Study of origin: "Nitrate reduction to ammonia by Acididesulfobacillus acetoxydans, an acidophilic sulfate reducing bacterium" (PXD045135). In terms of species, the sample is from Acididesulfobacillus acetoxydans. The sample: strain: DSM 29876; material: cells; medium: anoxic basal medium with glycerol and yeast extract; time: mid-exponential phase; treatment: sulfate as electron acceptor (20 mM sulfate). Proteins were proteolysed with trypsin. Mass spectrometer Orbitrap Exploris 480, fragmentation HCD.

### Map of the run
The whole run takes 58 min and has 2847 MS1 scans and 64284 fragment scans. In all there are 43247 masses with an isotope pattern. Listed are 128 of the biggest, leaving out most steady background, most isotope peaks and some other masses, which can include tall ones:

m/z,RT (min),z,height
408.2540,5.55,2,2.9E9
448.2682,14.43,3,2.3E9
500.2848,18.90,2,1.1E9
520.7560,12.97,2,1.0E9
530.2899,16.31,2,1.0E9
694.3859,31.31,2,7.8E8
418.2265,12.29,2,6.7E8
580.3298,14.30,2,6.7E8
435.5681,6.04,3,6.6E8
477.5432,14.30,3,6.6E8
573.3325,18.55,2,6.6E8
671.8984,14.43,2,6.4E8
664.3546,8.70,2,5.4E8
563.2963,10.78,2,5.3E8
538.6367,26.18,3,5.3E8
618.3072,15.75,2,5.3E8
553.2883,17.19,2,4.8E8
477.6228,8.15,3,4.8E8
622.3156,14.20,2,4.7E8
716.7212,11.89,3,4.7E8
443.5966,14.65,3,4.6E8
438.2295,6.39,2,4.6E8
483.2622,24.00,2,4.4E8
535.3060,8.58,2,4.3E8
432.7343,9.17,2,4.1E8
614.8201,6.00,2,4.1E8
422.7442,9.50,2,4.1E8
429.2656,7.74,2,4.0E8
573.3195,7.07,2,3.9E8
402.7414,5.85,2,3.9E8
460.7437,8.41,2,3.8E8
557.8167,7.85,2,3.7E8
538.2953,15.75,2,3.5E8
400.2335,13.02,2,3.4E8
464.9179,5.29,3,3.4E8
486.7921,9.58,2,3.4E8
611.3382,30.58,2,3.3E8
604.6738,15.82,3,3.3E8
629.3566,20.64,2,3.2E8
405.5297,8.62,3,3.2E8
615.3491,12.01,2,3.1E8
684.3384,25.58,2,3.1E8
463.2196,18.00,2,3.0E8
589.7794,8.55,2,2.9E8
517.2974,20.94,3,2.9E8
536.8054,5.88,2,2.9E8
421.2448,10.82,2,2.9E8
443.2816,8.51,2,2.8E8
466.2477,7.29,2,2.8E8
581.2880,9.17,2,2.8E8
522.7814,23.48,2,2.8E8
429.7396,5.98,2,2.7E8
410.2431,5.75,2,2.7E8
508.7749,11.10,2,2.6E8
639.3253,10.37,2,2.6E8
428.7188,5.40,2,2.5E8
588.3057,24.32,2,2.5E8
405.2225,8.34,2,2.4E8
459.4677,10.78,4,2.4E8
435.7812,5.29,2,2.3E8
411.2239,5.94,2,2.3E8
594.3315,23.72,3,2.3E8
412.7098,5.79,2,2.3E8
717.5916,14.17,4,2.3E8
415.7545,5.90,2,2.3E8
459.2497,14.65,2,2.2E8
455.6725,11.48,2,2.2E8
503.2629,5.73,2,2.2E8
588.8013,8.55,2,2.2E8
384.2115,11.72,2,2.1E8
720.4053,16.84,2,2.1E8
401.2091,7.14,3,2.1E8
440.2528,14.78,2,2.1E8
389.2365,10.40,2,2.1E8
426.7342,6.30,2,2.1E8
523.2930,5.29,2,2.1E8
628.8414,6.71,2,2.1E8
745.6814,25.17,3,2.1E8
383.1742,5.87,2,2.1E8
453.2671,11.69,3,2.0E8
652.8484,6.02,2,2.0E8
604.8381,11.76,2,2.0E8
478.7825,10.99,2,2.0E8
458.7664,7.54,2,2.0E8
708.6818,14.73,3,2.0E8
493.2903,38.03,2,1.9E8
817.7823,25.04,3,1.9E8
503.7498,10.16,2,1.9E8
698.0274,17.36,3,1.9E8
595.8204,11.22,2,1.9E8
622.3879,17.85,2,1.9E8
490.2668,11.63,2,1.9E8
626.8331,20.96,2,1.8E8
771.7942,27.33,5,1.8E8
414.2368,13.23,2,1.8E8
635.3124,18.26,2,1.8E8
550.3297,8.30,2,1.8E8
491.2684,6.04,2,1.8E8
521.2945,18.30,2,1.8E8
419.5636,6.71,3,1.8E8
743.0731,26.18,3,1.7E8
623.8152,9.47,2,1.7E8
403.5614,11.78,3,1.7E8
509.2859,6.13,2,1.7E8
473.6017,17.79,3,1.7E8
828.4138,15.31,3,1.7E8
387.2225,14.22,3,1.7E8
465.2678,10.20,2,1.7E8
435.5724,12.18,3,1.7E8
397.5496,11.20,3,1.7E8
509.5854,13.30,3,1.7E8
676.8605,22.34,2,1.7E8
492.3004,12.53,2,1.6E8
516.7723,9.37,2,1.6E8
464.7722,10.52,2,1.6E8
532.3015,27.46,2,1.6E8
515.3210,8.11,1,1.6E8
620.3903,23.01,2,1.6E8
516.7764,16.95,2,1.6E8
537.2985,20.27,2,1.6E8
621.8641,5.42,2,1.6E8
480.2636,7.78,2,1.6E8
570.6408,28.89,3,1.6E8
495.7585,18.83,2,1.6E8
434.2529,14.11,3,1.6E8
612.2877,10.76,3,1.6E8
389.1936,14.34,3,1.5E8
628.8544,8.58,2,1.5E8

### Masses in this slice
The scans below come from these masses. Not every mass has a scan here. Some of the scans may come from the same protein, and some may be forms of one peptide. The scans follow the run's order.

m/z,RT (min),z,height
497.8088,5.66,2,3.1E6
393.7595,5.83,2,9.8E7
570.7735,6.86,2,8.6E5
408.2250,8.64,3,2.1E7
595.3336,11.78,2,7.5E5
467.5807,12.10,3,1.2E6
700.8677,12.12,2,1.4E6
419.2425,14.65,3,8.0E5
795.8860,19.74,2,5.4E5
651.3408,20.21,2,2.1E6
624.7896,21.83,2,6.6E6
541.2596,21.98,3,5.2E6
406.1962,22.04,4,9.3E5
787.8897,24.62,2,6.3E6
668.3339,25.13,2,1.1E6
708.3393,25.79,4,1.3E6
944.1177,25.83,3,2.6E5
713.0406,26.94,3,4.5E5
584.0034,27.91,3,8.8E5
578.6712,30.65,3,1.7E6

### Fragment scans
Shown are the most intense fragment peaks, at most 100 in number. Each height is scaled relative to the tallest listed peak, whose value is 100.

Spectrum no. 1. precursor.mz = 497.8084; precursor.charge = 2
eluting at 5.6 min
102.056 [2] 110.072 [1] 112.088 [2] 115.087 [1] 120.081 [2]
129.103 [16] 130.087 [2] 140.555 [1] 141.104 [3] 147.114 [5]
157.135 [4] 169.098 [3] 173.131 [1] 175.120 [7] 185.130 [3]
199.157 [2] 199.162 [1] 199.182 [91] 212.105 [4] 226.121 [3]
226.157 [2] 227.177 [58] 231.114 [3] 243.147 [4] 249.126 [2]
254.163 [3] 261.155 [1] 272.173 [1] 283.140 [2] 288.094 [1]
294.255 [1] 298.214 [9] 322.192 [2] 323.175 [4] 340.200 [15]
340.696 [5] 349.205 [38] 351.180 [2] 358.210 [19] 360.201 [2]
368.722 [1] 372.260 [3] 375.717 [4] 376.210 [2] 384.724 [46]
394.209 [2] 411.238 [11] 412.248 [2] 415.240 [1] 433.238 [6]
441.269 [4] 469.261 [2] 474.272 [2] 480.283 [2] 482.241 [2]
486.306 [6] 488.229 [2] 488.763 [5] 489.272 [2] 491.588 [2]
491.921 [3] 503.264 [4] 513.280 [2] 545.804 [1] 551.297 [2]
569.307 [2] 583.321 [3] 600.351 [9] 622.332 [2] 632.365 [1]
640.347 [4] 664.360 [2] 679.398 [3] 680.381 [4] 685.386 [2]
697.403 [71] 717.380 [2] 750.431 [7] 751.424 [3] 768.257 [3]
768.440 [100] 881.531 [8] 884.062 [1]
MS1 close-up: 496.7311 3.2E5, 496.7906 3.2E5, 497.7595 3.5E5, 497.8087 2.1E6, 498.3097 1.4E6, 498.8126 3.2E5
Call: LIAPNKPNK, 99%
Source protein: NADH-quinone oxidoreductase subunit A (nuoA, A0A8S0WQL3)
Peak labels:
y1-H2O 129.103
y1-NH3 130.087
int AP-CO 141.104
y1 147.114
int IA-CO 157.135
int AP 169.098
int IA 185.130
a2 199.182
int PN 212.105
int KP 226.157
b2 227.177
y2-H2O 243.147
y2 261.155
int APN 283.140
b3 298.214
y3-H2O 340.200
y6-NH3 2+ 340.696
y6 2+ 349.205
y3 358.210
y7-NH3 2+ 376.210
y7 2+ 384.724
int APNK 411.238
y8 2+ 441.269
y4 486.306
int PNKPN 551.297
y5-NH3 583.321
y5 600.351
y6-NH3 680.381
y6 697.403
y7 768.440
y8 881.531

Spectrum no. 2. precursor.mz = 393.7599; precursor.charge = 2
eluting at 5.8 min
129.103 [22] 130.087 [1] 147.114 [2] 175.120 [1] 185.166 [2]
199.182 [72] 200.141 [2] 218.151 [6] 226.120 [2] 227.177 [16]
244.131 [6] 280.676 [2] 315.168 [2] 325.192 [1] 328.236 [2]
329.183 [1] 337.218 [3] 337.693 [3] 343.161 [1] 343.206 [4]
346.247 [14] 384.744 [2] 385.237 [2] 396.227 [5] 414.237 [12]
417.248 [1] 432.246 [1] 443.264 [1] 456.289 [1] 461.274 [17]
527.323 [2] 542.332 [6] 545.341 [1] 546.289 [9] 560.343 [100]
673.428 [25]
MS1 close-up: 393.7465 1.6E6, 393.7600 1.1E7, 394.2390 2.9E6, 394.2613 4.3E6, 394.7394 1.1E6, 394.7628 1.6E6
Call: LIVDKAK, 98%
Source protein: Probable transcriptional regulatory protein DEACI_2344 (DEACI_2344, A0A8S0XXE8)
Peak labels:
y1-H2O 129.103
y1-NH3 130.087
y1 147.114
a2 199.182
y2-H2O 200.141
y2 218.151
b2 227.177
int DK 244.131
y5 2+ 280.676
int DKA 315.168
y3-H2O 328.236
y6 2+ 337.218
y3 346.247
int VDKA 414.237
y4-H2O 443.264
y4 461.274
y5-H2O 542.332
y5 560.343
y6 673.428

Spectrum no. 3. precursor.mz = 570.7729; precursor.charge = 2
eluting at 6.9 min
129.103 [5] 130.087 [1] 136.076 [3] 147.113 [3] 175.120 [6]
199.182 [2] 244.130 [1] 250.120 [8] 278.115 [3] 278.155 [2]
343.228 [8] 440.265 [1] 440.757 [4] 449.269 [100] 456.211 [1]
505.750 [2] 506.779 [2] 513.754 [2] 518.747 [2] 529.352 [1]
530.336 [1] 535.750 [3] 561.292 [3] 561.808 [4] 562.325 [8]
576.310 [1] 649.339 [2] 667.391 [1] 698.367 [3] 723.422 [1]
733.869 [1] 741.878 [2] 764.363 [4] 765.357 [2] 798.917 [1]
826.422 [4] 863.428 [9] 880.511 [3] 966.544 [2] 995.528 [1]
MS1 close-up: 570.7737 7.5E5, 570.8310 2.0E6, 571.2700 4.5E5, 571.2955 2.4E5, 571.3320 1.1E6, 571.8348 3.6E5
Call: NYVDKNEMK, 99%
Source protein: PTS system, Lactose/Cellobiose specific IIB subunit (DEACI_3091, A0A8S0XD12)
Peak labels:
y1-H2O 129.103
y1-NH3 130.087
Y immonium 136.076
y1 147.113
a2 250.120
b2 278.115
y2 278.155
y8 2+ 513.754
y5 649.339
y6 764.363
y7 863.428

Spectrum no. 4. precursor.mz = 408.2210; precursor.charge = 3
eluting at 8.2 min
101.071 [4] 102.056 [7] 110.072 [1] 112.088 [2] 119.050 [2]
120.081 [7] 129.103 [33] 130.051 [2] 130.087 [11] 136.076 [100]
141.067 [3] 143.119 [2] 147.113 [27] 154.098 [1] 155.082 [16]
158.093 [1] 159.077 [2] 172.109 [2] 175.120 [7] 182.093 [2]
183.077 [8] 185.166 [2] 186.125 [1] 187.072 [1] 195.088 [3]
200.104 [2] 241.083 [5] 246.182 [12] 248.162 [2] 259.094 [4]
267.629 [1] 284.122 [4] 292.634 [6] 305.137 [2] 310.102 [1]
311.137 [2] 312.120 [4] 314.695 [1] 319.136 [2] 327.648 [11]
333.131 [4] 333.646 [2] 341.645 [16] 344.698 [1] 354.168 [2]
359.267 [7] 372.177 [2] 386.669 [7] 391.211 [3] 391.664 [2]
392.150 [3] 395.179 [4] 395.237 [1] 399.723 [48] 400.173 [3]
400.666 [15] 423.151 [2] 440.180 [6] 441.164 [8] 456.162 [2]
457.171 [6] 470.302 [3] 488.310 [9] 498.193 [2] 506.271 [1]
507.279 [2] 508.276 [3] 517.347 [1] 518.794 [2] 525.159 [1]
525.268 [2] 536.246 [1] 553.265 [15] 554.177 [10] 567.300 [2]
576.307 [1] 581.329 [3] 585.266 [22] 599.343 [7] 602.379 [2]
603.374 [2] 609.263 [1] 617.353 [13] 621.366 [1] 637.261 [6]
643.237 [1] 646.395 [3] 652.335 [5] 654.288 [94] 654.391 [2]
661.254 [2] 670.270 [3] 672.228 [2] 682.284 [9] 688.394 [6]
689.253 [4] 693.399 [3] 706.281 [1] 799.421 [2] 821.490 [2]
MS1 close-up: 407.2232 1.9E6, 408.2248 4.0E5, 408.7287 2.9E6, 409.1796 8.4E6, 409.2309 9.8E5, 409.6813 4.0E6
Call: ADSQKGQIFTK, 90%
Source protein: Probable transcriptional regulatory protein DEACI_2344 (DEACI_2344, A0A8S0XXE8)
Peak labels:
Q immonium 101.071
F immonium 120.081
y1-H2O 129.103
y1-NH3 130.087
y1 147.113
a2 159.077
b2 187.072
y2 248.162
y3 395.237
y9 2+ 518.794
y10-H2O 2+ 567.300
y10 2+ 576.307
y6 693.399
y7 821.490

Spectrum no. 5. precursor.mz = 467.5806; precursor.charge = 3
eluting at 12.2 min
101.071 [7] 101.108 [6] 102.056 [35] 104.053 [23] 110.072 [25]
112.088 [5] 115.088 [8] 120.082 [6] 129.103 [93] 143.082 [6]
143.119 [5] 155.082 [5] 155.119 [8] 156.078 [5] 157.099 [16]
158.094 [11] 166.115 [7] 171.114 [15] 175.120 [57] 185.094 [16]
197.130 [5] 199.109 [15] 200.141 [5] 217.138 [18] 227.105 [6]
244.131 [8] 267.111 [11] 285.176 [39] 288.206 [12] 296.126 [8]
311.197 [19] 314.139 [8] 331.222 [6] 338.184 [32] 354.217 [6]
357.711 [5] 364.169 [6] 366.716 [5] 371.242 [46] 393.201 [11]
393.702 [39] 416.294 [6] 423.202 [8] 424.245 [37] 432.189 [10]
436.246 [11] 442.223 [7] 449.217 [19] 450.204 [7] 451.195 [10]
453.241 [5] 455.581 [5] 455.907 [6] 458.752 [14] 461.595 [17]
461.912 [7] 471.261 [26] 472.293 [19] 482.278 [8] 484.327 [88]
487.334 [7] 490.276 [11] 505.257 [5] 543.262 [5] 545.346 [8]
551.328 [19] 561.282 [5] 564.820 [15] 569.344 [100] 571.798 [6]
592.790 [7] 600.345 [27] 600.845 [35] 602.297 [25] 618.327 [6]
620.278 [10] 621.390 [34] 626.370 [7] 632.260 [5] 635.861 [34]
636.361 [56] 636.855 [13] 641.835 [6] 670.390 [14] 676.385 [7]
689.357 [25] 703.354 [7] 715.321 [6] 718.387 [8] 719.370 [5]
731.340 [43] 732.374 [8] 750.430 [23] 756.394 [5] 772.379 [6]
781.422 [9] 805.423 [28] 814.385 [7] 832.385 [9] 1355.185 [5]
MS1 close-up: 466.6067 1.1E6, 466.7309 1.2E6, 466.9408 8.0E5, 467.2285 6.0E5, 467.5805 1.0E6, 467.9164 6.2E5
Call: KAGVDMETPTPVR, 99%
Source protein: Oligopeptidase F (DEACI_1797, A0A8S0WN92)
Peak labels:
a1 101.108
E immonium 102.056
M immonium 104.053
R-NH3 immonium 112.088
b3-H2O 2+ 120.082
y1-NH3 158.094
y1 175.120
b2 200.141
y5 2+ 285.176
y3-NH3 354.217
y3 371.242
b5-H2O 453.241
precursor-NH3 3+ 461.912
b5 471.261
y4 472.293
y5-H2O 551.328
y5 569.344
y11-NH3 2+ 592.790
b6 602.297
y6 670.390
b7 731.340
y7-H2O 781.422
b8-H2O 814.385
b8 832.385

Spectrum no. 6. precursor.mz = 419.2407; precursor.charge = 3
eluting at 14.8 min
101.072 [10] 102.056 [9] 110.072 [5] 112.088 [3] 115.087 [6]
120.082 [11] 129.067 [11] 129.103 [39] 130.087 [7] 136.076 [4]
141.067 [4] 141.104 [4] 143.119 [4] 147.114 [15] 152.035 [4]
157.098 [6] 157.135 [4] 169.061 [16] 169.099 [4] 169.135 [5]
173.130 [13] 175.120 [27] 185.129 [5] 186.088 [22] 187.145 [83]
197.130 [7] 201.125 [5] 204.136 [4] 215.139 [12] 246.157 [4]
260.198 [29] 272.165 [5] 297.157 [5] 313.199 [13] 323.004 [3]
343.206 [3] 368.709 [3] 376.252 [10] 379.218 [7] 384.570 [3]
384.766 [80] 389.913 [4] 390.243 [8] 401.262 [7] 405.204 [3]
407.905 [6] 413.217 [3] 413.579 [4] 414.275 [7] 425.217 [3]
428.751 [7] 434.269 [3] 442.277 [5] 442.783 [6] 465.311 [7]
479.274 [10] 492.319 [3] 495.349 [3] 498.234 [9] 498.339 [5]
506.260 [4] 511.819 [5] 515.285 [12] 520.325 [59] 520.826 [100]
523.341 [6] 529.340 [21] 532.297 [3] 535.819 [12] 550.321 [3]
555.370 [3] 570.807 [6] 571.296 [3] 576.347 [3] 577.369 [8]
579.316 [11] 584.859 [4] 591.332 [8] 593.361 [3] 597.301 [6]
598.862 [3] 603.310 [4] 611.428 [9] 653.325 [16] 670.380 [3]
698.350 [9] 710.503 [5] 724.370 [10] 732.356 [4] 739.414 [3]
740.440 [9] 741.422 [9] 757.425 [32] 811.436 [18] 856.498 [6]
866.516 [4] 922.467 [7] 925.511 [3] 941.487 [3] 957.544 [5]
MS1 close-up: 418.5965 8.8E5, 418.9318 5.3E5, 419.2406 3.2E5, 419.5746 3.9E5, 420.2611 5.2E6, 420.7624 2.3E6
Call: GQLTVPREDLK, 99%
Source protein: Probable transcriptional regulatory protein DEACI_2344 (DEACI_2344, A0A8S0XXE8)
Peak labels:
Q immonium 101.072
E immonium 102.056
R-NH3 immonium 112.088
y1-H2O 129.103
y1-NH3 130.087
y1 147.114
b2-NH3 169.061
b2 186.088
y2 260.198
y6 2+ 379.218
y7 2+ 428.751
y8 2+ 479.274
y9 2+ 535.819
b6-NH3 579.316
y10-NH3 2+ 591.332
y6-H2O 739.414
y6 757.425
y7 856.498
y8 957.544

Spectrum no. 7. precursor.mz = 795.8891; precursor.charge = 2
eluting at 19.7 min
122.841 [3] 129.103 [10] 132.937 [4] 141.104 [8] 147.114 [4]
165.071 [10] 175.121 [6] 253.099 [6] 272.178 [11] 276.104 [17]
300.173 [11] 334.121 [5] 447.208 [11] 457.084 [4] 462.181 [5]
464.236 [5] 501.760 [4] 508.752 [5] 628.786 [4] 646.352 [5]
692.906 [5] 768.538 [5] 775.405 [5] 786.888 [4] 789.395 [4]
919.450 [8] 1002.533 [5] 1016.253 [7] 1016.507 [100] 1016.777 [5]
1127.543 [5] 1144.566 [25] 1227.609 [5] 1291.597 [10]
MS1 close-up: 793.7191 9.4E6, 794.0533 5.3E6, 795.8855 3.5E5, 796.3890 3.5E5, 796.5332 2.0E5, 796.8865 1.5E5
Call: IWM[Oxidation]QPGSESAEAIR, 99%
Source protein: CoA binding domain protein (DEACI_1961, A0A8S0Y2W5)
Peak labels:
y1 175.121
a2 272.178
int M[Oxidation]Q 276.104
b2 300.173
int WM[Oxidation] 334.121
b3 447.208
int WM[Oxidation]Q 462.181
y10 2+ 508.752
y6 646.352
y7 775.405
precursor-H2O 2+ 786.888
y9 919.450
y10 1016.507
y11-NH3 1127.543
y11 1144.566
y12-CH4SO 1227.609
y12 1291.597

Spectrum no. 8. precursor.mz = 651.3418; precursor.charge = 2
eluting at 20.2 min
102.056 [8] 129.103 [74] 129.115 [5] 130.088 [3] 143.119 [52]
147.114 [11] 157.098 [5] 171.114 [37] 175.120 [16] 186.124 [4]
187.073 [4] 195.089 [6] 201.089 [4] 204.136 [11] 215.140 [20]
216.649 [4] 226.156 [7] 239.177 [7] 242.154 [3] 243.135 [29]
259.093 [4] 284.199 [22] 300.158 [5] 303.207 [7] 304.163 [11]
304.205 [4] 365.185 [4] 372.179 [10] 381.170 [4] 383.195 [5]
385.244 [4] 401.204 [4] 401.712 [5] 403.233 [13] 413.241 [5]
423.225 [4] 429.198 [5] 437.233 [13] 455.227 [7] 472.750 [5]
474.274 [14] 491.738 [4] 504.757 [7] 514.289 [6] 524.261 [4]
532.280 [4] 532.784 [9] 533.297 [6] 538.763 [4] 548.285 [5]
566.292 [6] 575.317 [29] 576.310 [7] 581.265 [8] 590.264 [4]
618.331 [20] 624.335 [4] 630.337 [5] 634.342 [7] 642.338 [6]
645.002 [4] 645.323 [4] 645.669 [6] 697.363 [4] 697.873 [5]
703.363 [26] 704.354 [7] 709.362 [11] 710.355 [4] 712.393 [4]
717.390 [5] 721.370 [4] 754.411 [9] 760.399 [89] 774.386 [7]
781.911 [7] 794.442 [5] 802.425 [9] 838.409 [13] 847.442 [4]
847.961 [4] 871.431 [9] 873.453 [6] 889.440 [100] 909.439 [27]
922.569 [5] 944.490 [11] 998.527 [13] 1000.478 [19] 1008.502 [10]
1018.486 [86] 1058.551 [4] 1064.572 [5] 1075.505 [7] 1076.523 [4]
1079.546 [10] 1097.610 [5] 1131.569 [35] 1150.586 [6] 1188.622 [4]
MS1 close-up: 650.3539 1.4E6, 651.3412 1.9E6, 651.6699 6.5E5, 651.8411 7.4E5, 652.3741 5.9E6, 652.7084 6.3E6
Call: GILEEGQTAVER, 99%
Source protein: Oligopeptidase F (DEACI_1797, A0A8S0WN92)
Peak labels:
E immonium 102.056
R immonium 129.115
a2 143.119
b2 171.114
y1 175.120
int EG 187.073
int LE-CO 215.140
int LE 243.135
int EE 259.093
b3 284.199
int AVE 300.158
y2 304.163
int LEE 372.179
a4 385.244
int TAVE 401.204
y3 403.233
b4 413.241
int LEEG 429.198
y4 474.274
y10 2+ 566.292
y5 575.317
precursor-H2O 2+ 642.338
b7-H2O 709.362
y7 760.399
y8-H2O 871.431
y8 889.440
b10 998.527
y9-H2O 1000.478
y9 1018.486
y10 1131.569
Likely co-fragmented peptide: M[Oxidation]NKAELVAAVAEKTDMSK (3+), giving y1 147.114, y3 365.185, y5 581.265, b5 590.264, b8 873.453, y8 909.439, b9 944.490, y9 1008.502, y10 1079.546, y11 1150.586

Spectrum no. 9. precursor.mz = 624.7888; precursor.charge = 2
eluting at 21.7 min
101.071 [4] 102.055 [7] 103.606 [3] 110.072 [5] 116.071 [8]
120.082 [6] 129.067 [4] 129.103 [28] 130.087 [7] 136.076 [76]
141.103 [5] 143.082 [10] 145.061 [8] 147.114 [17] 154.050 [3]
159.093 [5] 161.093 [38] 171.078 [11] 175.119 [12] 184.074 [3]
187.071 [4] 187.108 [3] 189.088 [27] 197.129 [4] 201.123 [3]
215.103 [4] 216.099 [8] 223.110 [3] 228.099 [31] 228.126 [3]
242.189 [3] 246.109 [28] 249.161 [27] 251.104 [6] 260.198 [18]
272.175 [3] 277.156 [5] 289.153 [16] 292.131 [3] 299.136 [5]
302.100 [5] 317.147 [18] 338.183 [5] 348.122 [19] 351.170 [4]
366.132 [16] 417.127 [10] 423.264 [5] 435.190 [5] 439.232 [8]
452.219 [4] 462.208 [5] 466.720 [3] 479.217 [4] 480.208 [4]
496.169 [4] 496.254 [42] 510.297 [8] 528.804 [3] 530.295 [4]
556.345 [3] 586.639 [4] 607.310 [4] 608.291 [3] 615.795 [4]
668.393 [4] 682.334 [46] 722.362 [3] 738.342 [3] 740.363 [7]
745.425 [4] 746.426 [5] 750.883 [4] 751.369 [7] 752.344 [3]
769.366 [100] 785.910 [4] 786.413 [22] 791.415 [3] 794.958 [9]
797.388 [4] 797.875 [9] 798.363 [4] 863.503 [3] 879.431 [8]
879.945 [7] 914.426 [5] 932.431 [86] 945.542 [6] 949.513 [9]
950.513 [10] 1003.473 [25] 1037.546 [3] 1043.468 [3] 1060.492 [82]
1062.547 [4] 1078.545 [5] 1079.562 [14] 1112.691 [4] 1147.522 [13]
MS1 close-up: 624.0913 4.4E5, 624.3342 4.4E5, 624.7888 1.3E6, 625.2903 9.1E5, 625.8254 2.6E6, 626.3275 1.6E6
Call: TSGAYSWGTYR, 99%
Source protein: Oligopeptidase F (DEACI_1797, A0A8S0WN92)
Peak labels:
int GA-CO 101.071
int GA 129.067
Y immonium 136.076
int SG 145.061
W immonium 159.093
a2 161.093
b2-H2O 171.078
y1 175.119
b2 189.088
int SGA 216.099
int YS-CO 223.110
b3-H2O 228.099
b3 246.109
int YS 251.104
a4 289.153
int GAY 292.131
b4-H2O 299.136
b4 317.147
y2 338.183
y3 439.232
a5 452.219
y7 2+ 466.720
b5 480.208
y4 496.254
y5 682.334
y6-NH3 752.344
y6 769.366
y7-H2O 914.426
y7 932.431
y8 1003.473
y9-NH3 1043.468
y9 1060.492
y10 1147.522

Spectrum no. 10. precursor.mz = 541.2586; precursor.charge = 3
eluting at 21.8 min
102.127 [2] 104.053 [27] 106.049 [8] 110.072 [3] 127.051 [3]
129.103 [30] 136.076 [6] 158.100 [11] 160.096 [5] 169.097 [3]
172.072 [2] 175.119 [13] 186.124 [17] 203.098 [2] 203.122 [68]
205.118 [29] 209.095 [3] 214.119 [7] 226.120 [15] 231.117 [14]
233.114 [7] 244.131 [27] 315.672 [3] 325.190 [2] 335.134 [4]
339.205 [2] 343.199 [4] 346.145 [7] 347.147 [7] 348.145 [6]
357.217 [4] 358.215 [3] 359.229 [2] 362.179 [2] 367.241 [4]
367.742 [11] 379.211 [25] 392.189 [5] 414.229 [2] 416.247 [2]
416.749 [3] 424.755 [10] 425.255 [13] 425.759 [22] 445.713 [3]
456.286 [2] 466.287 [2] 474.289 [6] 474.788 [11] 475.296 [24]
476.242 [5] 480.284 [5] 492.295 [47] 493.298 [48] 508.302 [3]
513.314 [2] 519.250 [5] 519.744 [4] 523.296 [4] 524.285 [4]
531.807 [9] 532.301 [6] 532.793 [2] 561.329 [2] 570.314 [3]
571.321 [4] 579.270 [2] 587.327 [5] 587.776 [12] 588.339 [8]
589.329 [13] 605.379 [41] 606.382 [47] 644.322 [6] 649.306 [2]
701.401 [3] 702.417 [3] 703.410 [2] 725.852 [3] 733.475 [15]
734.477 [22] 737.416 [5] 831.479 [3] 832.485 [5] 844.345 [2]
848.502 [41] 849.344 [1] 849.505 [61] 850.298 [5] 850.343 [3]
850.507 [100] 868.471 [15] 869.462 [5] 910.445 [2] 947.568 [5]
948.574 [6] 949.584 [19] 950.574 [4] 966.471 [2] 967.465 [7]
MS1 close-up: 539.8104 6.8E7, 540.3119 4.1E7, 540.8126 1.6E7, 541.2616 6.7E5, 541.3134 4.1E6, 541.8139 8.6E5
Call: GNYLHFMESPDRR, 90%
Source protein: Oligopeptidase F (DEACI_1797, A0A8S0WN92)
Peak labels:
M immonium 104.053
H immonium 110.072
Y immonium 136.076
b2 172.072
y1 175.119
y5 2+ 315.672
b3 335.134
y7 2+ 445.713
y8 2+ 519.250
y9-NH3 2+ 579.270
y9 2+ 587.776
y10 2+ 644.322
y11 2+ 725.852
Likely co-fragmented peptide: MVDKIIGFR (2+), giving b2 231.117, b3 346.145, y3 379.211, y4 492.295, b5 587.327, y5 605.379, y6 733.475, y7 848.502, y8 947.568

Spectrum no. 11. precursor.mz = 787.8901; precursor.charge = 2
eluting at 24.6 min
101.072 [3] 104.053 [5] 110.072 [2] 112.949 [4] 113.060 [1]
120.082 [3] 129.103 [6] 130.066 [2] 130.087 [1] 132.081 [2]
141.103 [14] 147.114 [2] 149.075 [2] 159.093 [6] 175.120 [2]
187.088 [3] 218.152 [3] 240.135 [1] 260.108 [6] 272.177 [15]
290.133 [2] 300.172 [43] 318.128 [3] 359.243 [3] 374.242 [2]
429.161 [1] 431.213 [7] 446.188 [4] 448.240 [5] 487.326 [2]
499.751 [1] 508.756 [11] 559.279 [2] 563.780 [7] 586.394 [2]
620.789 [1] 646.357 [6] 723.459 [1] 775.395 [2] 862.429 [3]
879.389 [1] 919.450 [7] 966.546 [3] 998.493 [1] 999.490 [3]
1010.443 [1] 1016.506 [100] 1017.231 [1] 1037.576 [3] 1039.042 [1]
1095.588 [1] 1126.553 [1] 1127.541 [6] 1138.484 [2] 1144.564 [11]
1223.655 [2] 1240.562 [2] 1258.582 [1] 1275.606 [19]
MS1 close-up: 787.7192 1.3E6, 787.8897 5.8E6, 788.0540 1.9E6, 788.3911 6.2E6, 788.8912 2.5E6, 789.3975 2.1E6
Compared with scan 7, the neutral mass is about 16.00 Da lighter. Shared peaks include scan 7's b2, y1, y6, y7, y9, y10, y10 2+ and y11. Moved by the same mass: scan 7's b3 to 431.213, y12 to 1275.606.
Call: IWMQPGSESAEAIR, 99%
Source protein: CoA binding domain protein (DEACI_1961, A0A8S0Y2W5)
Peak labels:
Q immonium 101.072
M immonium 104.053
W immonium 159.093
y1 175.120
int MQ 260.108
a2 272.177
int WM-CO 290.133
b2 300.172
int WM 318.128
y3 359.243
b3 431.213
int WMQ 446.188
y10-H2O 2+ 499.751
y10 2+ 508.756
y11-H2O 2+ 563.780
y6 646.357
y7 775.395
y8 862.429
y9 919.450
y10-H2O 998.493
y10 1016.506
y11-H2O 1126.553
y11-NH3 1127.541
y11 1144.564
y12-NH3 1258.582
y12 1275.606
Likely co-fragmented peptide: FSEKNESGMQWADQHVIGVAK (3+), giving y1 147.114, y2 218.152, y4 374.242, y5 487.326, y6 586.394, y7 723.459, b8 879.389, y9 966.546, y10 1037.576, b10 1138.484, y11 1223.655

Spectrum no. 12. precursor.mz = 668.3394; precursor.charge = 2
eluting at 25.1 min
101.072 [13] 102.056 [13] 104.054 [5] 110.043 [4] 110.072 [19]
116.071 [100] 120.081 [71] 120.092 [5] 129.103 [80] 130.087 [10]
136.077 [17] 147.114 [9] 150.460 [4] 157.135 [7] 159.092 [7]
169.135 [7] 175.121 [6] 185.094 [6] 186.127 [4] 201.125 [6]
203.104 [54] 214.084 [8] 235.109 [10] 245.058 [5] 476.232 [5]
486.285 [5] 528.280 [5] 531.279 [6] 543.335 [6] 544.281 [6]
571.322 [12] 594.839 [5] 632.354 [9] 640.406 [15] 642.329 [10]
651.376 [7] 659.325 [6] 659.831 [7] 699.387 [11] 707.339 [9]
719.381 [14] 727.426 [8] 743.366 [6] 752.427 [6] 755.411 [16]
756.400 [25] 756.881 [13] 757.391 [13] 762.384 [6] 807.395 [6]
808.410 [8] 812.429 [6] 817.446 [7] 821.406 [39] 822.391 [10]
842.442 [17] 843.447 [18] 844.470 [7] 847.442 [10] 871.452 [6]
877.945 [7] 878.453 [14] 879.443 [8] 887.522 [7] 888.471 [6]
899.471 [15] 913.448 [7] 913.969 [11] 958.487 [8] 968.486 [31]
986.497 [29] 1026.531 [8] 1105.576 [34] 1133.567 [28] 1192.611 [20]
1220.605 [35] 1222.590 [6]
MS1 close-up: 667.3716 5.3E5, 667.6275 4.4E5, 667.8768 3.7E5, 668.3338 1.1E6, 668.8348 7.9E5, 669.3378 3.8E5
Call: ERLENLSGSFSP, 90%
Source protein: Uncharacterized protein (DEACI_0346, A0A8S0X0A2)
Peak labels:
a1 102.056
y1 116.071
F immonium 120.081
y2-H2O 185.094
y2 203.104
b4 528.280
b5 642.329
precursor-H2O 2+ 659.325
precursor-H2O 2+ isotope 659.831
b6 755.411
b7 842.442
b8 899.471
b9-H2O 968.486
b9 986.497
a10 1105.576
b10 1133.567
a11 1192.611
b11 1220.605

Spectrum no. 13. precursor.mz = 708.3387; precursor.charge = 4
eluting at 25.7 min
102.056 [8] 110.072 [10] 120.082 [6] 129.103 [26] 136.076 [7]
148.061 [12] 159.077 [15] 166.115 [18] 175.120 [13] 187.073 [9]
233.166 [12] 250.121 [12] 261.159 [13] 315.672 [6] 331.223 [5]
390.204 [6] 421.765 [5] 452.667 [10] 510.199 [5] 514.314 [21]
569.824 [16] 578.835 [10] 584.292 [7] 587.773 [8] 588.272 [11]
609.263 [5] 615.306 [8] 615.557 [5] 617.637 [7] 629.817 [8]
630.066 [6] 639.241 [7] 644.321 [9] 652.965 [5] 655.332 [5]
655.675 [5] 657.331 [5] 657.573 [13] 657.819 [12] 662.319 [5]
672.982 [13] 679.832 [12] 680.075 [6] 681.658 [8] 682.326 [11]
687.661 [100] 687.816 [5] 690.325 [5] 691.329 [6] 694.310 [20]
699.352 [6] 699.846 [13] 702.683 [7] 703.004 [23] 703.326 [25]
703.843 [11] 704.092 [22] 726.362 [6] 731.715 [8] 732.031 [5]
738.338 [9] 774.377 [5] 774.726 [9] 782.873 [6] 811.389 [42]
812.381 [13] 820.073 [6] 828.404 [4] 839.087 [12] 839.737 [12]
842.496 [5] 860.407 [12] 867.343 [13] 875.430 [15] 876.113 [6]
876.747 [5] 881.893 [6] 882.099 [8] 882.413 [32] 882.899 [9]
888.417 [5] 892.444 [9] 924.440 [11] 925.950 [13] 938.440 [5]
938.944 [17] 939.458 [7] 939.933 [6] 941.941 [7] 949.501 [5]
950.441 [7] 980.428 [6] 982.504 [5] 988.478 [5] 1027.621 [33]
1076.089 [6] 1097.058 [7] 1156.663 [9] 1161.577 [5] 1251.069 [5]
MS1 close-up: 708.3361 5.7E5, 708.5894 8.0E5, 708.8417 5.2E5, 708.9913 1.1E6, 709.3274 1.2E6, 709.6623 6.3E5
Against scan 10, this peptide measures about 1208.57 Da heavier. Shared peaks include scan 10's y1, y5 2+, y9 2+ and y10 2+.
Call: DAEGHEVELTKGNYLHFMESPDRR, 99%
Source protein: Oligopeptidase F (DEACI_1797, A0A8S0WN92)
Peak labels:
E immonium 102.056
H immonium 110.072
F immonium 120.082
Y immonium 136.076
a2 159.077
y2 2+ 166.115
y1 175.120
b2 187.073
y5 2+ 315.672
y2 331.223
b5 510.199
y9 2+ 587.773
y9 2+ isotope 588.272
y15 3+ 617.637
b6 639.241
y10 2+ 644.321
y16 3+ 655.332
b13-NH3 2+ 682.326
b18 3+ 691.329
precursor-H2O 4+ 703.843
precursor-NH3 4+ 704.092
y19 3+ 774.377
y12 2+ 782.873
y13 2+ 811.389
y20 3+ 820.073
y21 3+ 839.087
b8 867.343
y14 2+ 875.430
y22 3+ 882.099
b16-H2O 2+ 888.417
y15 2+ 925.950
b9 980.428
y16 2+ 982.504

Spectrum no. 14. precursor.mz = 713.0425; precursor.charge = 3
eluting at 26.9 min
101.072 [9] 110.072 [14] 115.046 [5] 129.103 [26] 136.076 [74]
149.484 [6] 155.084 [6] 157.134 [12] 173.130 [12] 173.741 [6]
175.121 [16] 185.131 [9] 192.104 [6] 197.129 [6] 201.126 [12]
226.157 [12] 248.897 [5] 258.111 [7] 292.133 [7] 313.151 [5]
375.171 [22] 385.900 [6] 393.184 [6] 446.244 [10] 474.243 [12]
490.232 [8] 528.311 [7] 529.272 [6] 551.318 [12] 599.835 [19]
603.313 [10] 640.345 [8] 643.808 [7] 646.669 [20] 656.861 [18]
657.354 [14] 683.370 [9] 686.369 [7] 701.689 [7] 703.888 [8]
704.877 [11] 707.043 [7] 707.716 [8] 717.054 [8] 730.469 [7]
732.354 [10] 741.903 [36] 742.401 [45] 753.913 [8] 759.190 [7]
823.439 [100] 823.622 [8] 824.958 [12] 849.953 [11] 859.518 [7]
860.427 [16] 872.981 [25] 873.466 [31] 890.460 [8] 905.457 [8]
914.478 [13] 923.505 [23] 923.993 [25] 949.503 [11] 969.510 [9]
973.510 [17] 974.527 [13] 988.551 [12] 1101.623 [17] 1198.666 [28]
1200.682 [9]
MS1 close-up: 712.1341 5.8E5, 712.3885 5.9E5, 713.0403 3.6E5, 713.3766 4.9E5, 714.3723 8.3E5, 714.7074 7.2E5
Call: AGYTVYGINPKLQEIEGER, 99%
Source protein: CoA binding domain protein (DEACI_1961, A0A8S0Y2W5)
Peak labels:
a2 101.072
Y immonium 136.076
int TV-CO 173.130
y1 175.121
int TV 201.126
int PK 226.157
int QE 258.111
b3 292.133
b4-H2O 375.171
b4 393.184
b5-H2O 474.243
y4 490.232
y10 2+ 599.835
y5 603.313
y11 2+ 656.861
y12-NH3 2+ 704.877
precursor-H2O 3+ 707.043
y6 732.354
y13 2+ 741.903
y13 2+ isotope 742.401
y14 2+ 823.439
y7 860.427
y15 2+ 872.981
y16-H2O 2+ 914.478
y16 2+ 923.505
y8 973.510
y9 1101.623
y10 1198.666

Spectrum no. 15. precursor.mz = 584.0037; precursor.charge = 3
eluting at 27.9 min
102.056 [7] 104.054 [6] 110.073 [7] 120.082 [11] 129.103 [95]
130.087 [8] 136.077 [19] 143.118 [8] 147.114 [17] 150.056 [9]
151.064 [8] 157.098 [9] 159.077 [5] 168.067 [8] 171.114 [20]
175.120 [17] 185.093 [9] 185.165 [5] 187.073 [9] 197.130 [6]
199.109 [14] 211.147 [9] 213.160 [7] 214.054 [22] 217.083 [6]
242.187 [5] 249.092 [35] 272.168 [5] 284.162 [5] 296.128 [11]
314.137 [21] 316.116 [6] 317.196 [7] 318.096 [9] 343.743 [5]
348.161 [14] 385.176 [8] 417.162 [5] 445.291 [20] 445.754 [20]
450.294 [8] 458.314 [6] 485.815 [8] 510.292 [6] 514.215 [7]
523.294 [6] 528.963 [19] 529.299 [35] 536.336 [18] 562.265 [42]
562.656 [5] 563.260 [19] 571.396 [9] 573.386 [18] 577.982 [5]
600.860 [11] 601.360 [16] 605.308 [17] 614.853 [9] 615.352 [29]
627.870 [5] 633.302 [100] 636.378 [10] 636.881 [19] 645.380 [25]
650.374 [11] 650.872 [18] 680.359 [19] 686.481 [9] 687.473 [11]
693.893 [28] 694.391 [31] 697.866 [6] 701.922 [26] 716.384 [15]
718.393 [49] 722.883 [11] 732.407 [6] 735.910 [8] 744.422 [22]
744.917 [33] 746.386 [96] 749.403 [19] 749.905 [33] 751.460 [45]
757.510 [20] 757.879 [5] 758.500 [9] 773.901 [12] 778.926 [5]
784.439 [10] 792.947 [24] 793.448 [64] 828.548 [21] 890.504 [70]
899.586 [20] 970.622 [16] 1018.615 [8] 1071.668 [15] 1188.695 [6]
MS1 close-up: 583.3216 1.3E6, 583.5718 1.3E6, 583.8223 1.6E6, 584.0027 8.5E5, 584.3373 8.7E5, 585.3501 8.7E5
Call: TM[Oxidation]VLTGLKPLGAEYLK, 99%
Source protein: Oligopeptidase F (DEACI_1797, A0A8S0WN92)
Peak labels:
E immonium 102.056
M immonium 104.054
y1-H2O 129.103
y1-NH3 130.087
Y immonium 136.077
y1 147.114
b2-CH4SO 185.093
y2-H2O 242.187
b2 249.092
b3-CH4SO 284.162
b3 348.161
y8 2+ 445.754
y12-H2O 2+ 636.378
y12 2+ 645.380
y6 680.359
y13 2+ 701.922
b7 732.407
y14 2+ 751.460
y7 793.448
y8 890.504
y11 1188.695
Likely co-fragmented peptide: RFEEALPTDAETAAAALKKAAR (4+), giving y1 175.120, y3 317.196, y4 445.291, b4 562.265, y5 573.386, b5 633.302, b6 746.386, y7 757.510, y8 828.548, y9 899.586, y10 970.622, y11 1071.668

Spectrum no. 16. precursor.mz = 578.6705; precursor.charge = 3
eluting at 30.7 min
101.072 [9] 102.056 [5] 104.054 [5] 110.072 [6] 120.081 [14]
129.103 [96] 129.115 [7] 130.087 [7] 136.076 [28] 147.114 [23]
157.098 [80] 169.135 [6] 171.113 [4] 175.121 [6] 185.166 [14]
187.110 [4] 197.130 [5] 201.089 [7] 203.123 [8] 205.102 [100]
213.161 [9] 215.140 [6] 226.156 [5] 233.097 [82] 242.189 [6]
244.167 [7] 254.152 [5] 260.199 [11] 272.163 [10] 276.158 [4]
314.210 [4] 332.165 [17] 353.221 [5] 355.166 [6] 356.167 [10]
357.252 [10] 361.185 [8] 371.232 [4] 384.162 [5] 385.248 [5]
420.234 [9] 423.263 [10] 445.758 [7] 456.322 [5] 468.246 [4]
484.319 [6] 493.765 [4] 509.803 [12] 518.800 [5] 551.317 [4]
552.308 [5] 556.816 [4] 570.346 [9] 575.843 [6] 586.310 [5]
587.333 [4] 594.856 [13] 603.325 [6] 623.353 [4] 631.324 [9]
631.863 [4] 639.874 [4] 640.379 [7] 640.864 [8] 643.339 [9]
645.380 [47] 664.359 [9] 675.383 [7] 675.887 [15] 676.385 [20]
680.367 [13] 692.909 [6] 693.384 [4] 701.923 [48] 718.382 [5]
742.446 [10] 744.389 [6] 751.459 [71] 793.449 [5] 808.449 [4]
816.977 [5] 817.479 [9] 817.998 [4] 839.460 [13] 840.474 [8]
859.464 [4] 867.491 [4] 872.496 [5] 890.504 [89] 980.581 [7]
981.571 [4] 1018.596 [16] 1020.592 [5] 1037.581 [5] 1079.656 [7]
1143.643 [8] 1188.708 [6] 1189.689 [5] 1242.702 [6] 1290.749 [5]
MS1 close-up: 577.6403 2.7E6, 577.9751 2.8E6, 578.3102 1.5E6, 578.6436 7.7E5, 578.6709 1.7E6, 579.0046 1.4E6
Against scan 15, this peptide measures about 16.00 Da lighter. The peaks in common include that scan's y6, y7, y8, y8 2+, y11, y12 2+, y13 2+ and y14 2+. Shifted by that mass: scan 15's b2 to 233.097, b3 to 332.165.
Call: TMVLTGLKPLGAEYLK, 99%
Source protein: Oligopeptidase F (DEACI_1797, A0A8S0WN92)
Peak labels:
E immonium 102.056
M immonium 104.054
y1-H2O 129.103
y1-NH3 130.087
Y immonium 136.076
y1 147.114
int GL 171.113
int VL-CO 185.166
int LT-H2O 197.130
int AE 201.089
a2 205.102
int VL 213.161
int LT 215.140
int KP 226.156
b2 233.097
y2-H2O 242.189
int LTG-H2O 254.152
y2 260.199
int LTG 272.163
int VLT 314.210
b3 332.165
int VLTG 371.232
int LTGL 385.248
y3 423.263
y8 2+ 445.758
int PLGAE 468.246
y9 2+ 509.803
y4 552.308
y11 2+ 594.856
b6 603.325
y12 2+ 645.380
y6 680.367
y13-H2O 2+ 692.909
y13 2+ 701.923
y14-H2O 2+ 742.446
y14 2+ 751.459
y7 793.449
y15 2+ 816.977
y15 2+ isotope 817.479
y8-H2O 872.496
y8 890.504
y9 1018.596
y11 1188.708

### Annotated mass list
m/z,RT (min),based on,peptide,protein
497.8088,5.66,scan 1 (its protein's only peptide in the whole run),LIAPNKPNK,nuoA (rests on one peptide)
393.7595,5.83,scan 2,LIVDKAK,Probable transcriptional regulatory protein DEACI_2344 (A0A8S0XXE8)
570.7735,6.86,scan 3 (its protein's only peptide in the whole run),NYVDKNEMK,"PTS system, Lactose/Cellobiose specific IIB subunit (A0A8S0XD12) (rests on one peptide)"
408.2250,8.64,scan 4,ADSQKGQIFTK,Probable transcriptional regulatory protein DEACI_2344 (A0A8S0XXE8)
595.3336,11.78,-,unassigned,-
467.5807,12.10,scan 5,KAGVDMETPTPVR,Oligopeptidase F (A0A8S0WN92)
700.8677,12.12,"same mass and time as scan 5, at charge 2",KAGVDMETPTPVR,Oligopeptidase F (A0A8S0WN92)
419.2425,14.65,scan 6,GQLTVPREDLK,Probable transcriptional regulatory protein DEACI_2344 (A0A8S0XXE8)
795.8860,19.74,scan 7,IWM[Oxidation]QPGSESAEAIR,CoA binding domain protein (A0A8S0Y2W5)
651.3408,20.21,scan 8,GILEEGQTAVER,Oligopeptidase F (A0A8S0WN92)
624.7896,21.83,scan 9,TSGAYSWGTYR,Oligopeptidase F (A0A8S0WN92)
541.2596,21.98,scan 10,GNYLHFMESPDRR,Oligopeptidase F (A0A8S0WN92)
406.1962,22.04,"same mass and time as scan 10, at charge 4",GNYLHFMESPDRR,Oligopeptidase F (A0A8S0WN92)
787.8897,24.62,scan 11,IWMQPGSESAEAIR,CoA binding domain protein (A0A8S0Y2W5)
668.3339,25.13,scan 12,ERLENLSGSFSP,Uncharacterized protein (A0A8S0X0A2)
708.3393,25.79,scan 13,DAEGHEVELTKGNYLHFMESPDRR,Oligopeptidase F (A0A8S0WN92)
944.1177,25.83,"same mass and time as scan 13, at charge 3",DAEGHEVELTKGNYLHFMESPDRR,Oligopeptidase F (A0A8S0WN92)
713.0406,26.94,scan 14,AGYTVYGINPKLQEIEGER,CoA binding domain protein (A0A8S0Y2W5)
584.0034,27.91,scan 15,TM[Oxidation]VLTGLKPLGAEYLK,Oligopeptidase F (A0A8S0WN92)
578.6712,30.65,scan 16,TMVLTGLKPLGAEYLK,Oligopeptidase F (A0A8S0WN92)

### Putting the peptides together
- Scans 2, 4 and 6: 3 peptides of Probable transcriptional regulatory protein DEACI_2344 (DEACI_2344, A0A8S0XXE8). These scans cover residues 17-27, 51-57 and 138-148 of its 250 residues.
- Scans 5, 8, 9, 10, 13, 15 and 16: 6 peptides of Oligopeptidase F (DEACI_1797, A0A8S0WN92). These scans cover residues 189-212, 324-339, 359-369, 539-550 and 569-581 of its 603 residues.
- Scans 7, 11 and 14: 2 peptides of CoA binding domain protein (DEACI_1961, A0A8S0Y2W5). These scans cover residues 37-55 and 94-107 of its 132 residues.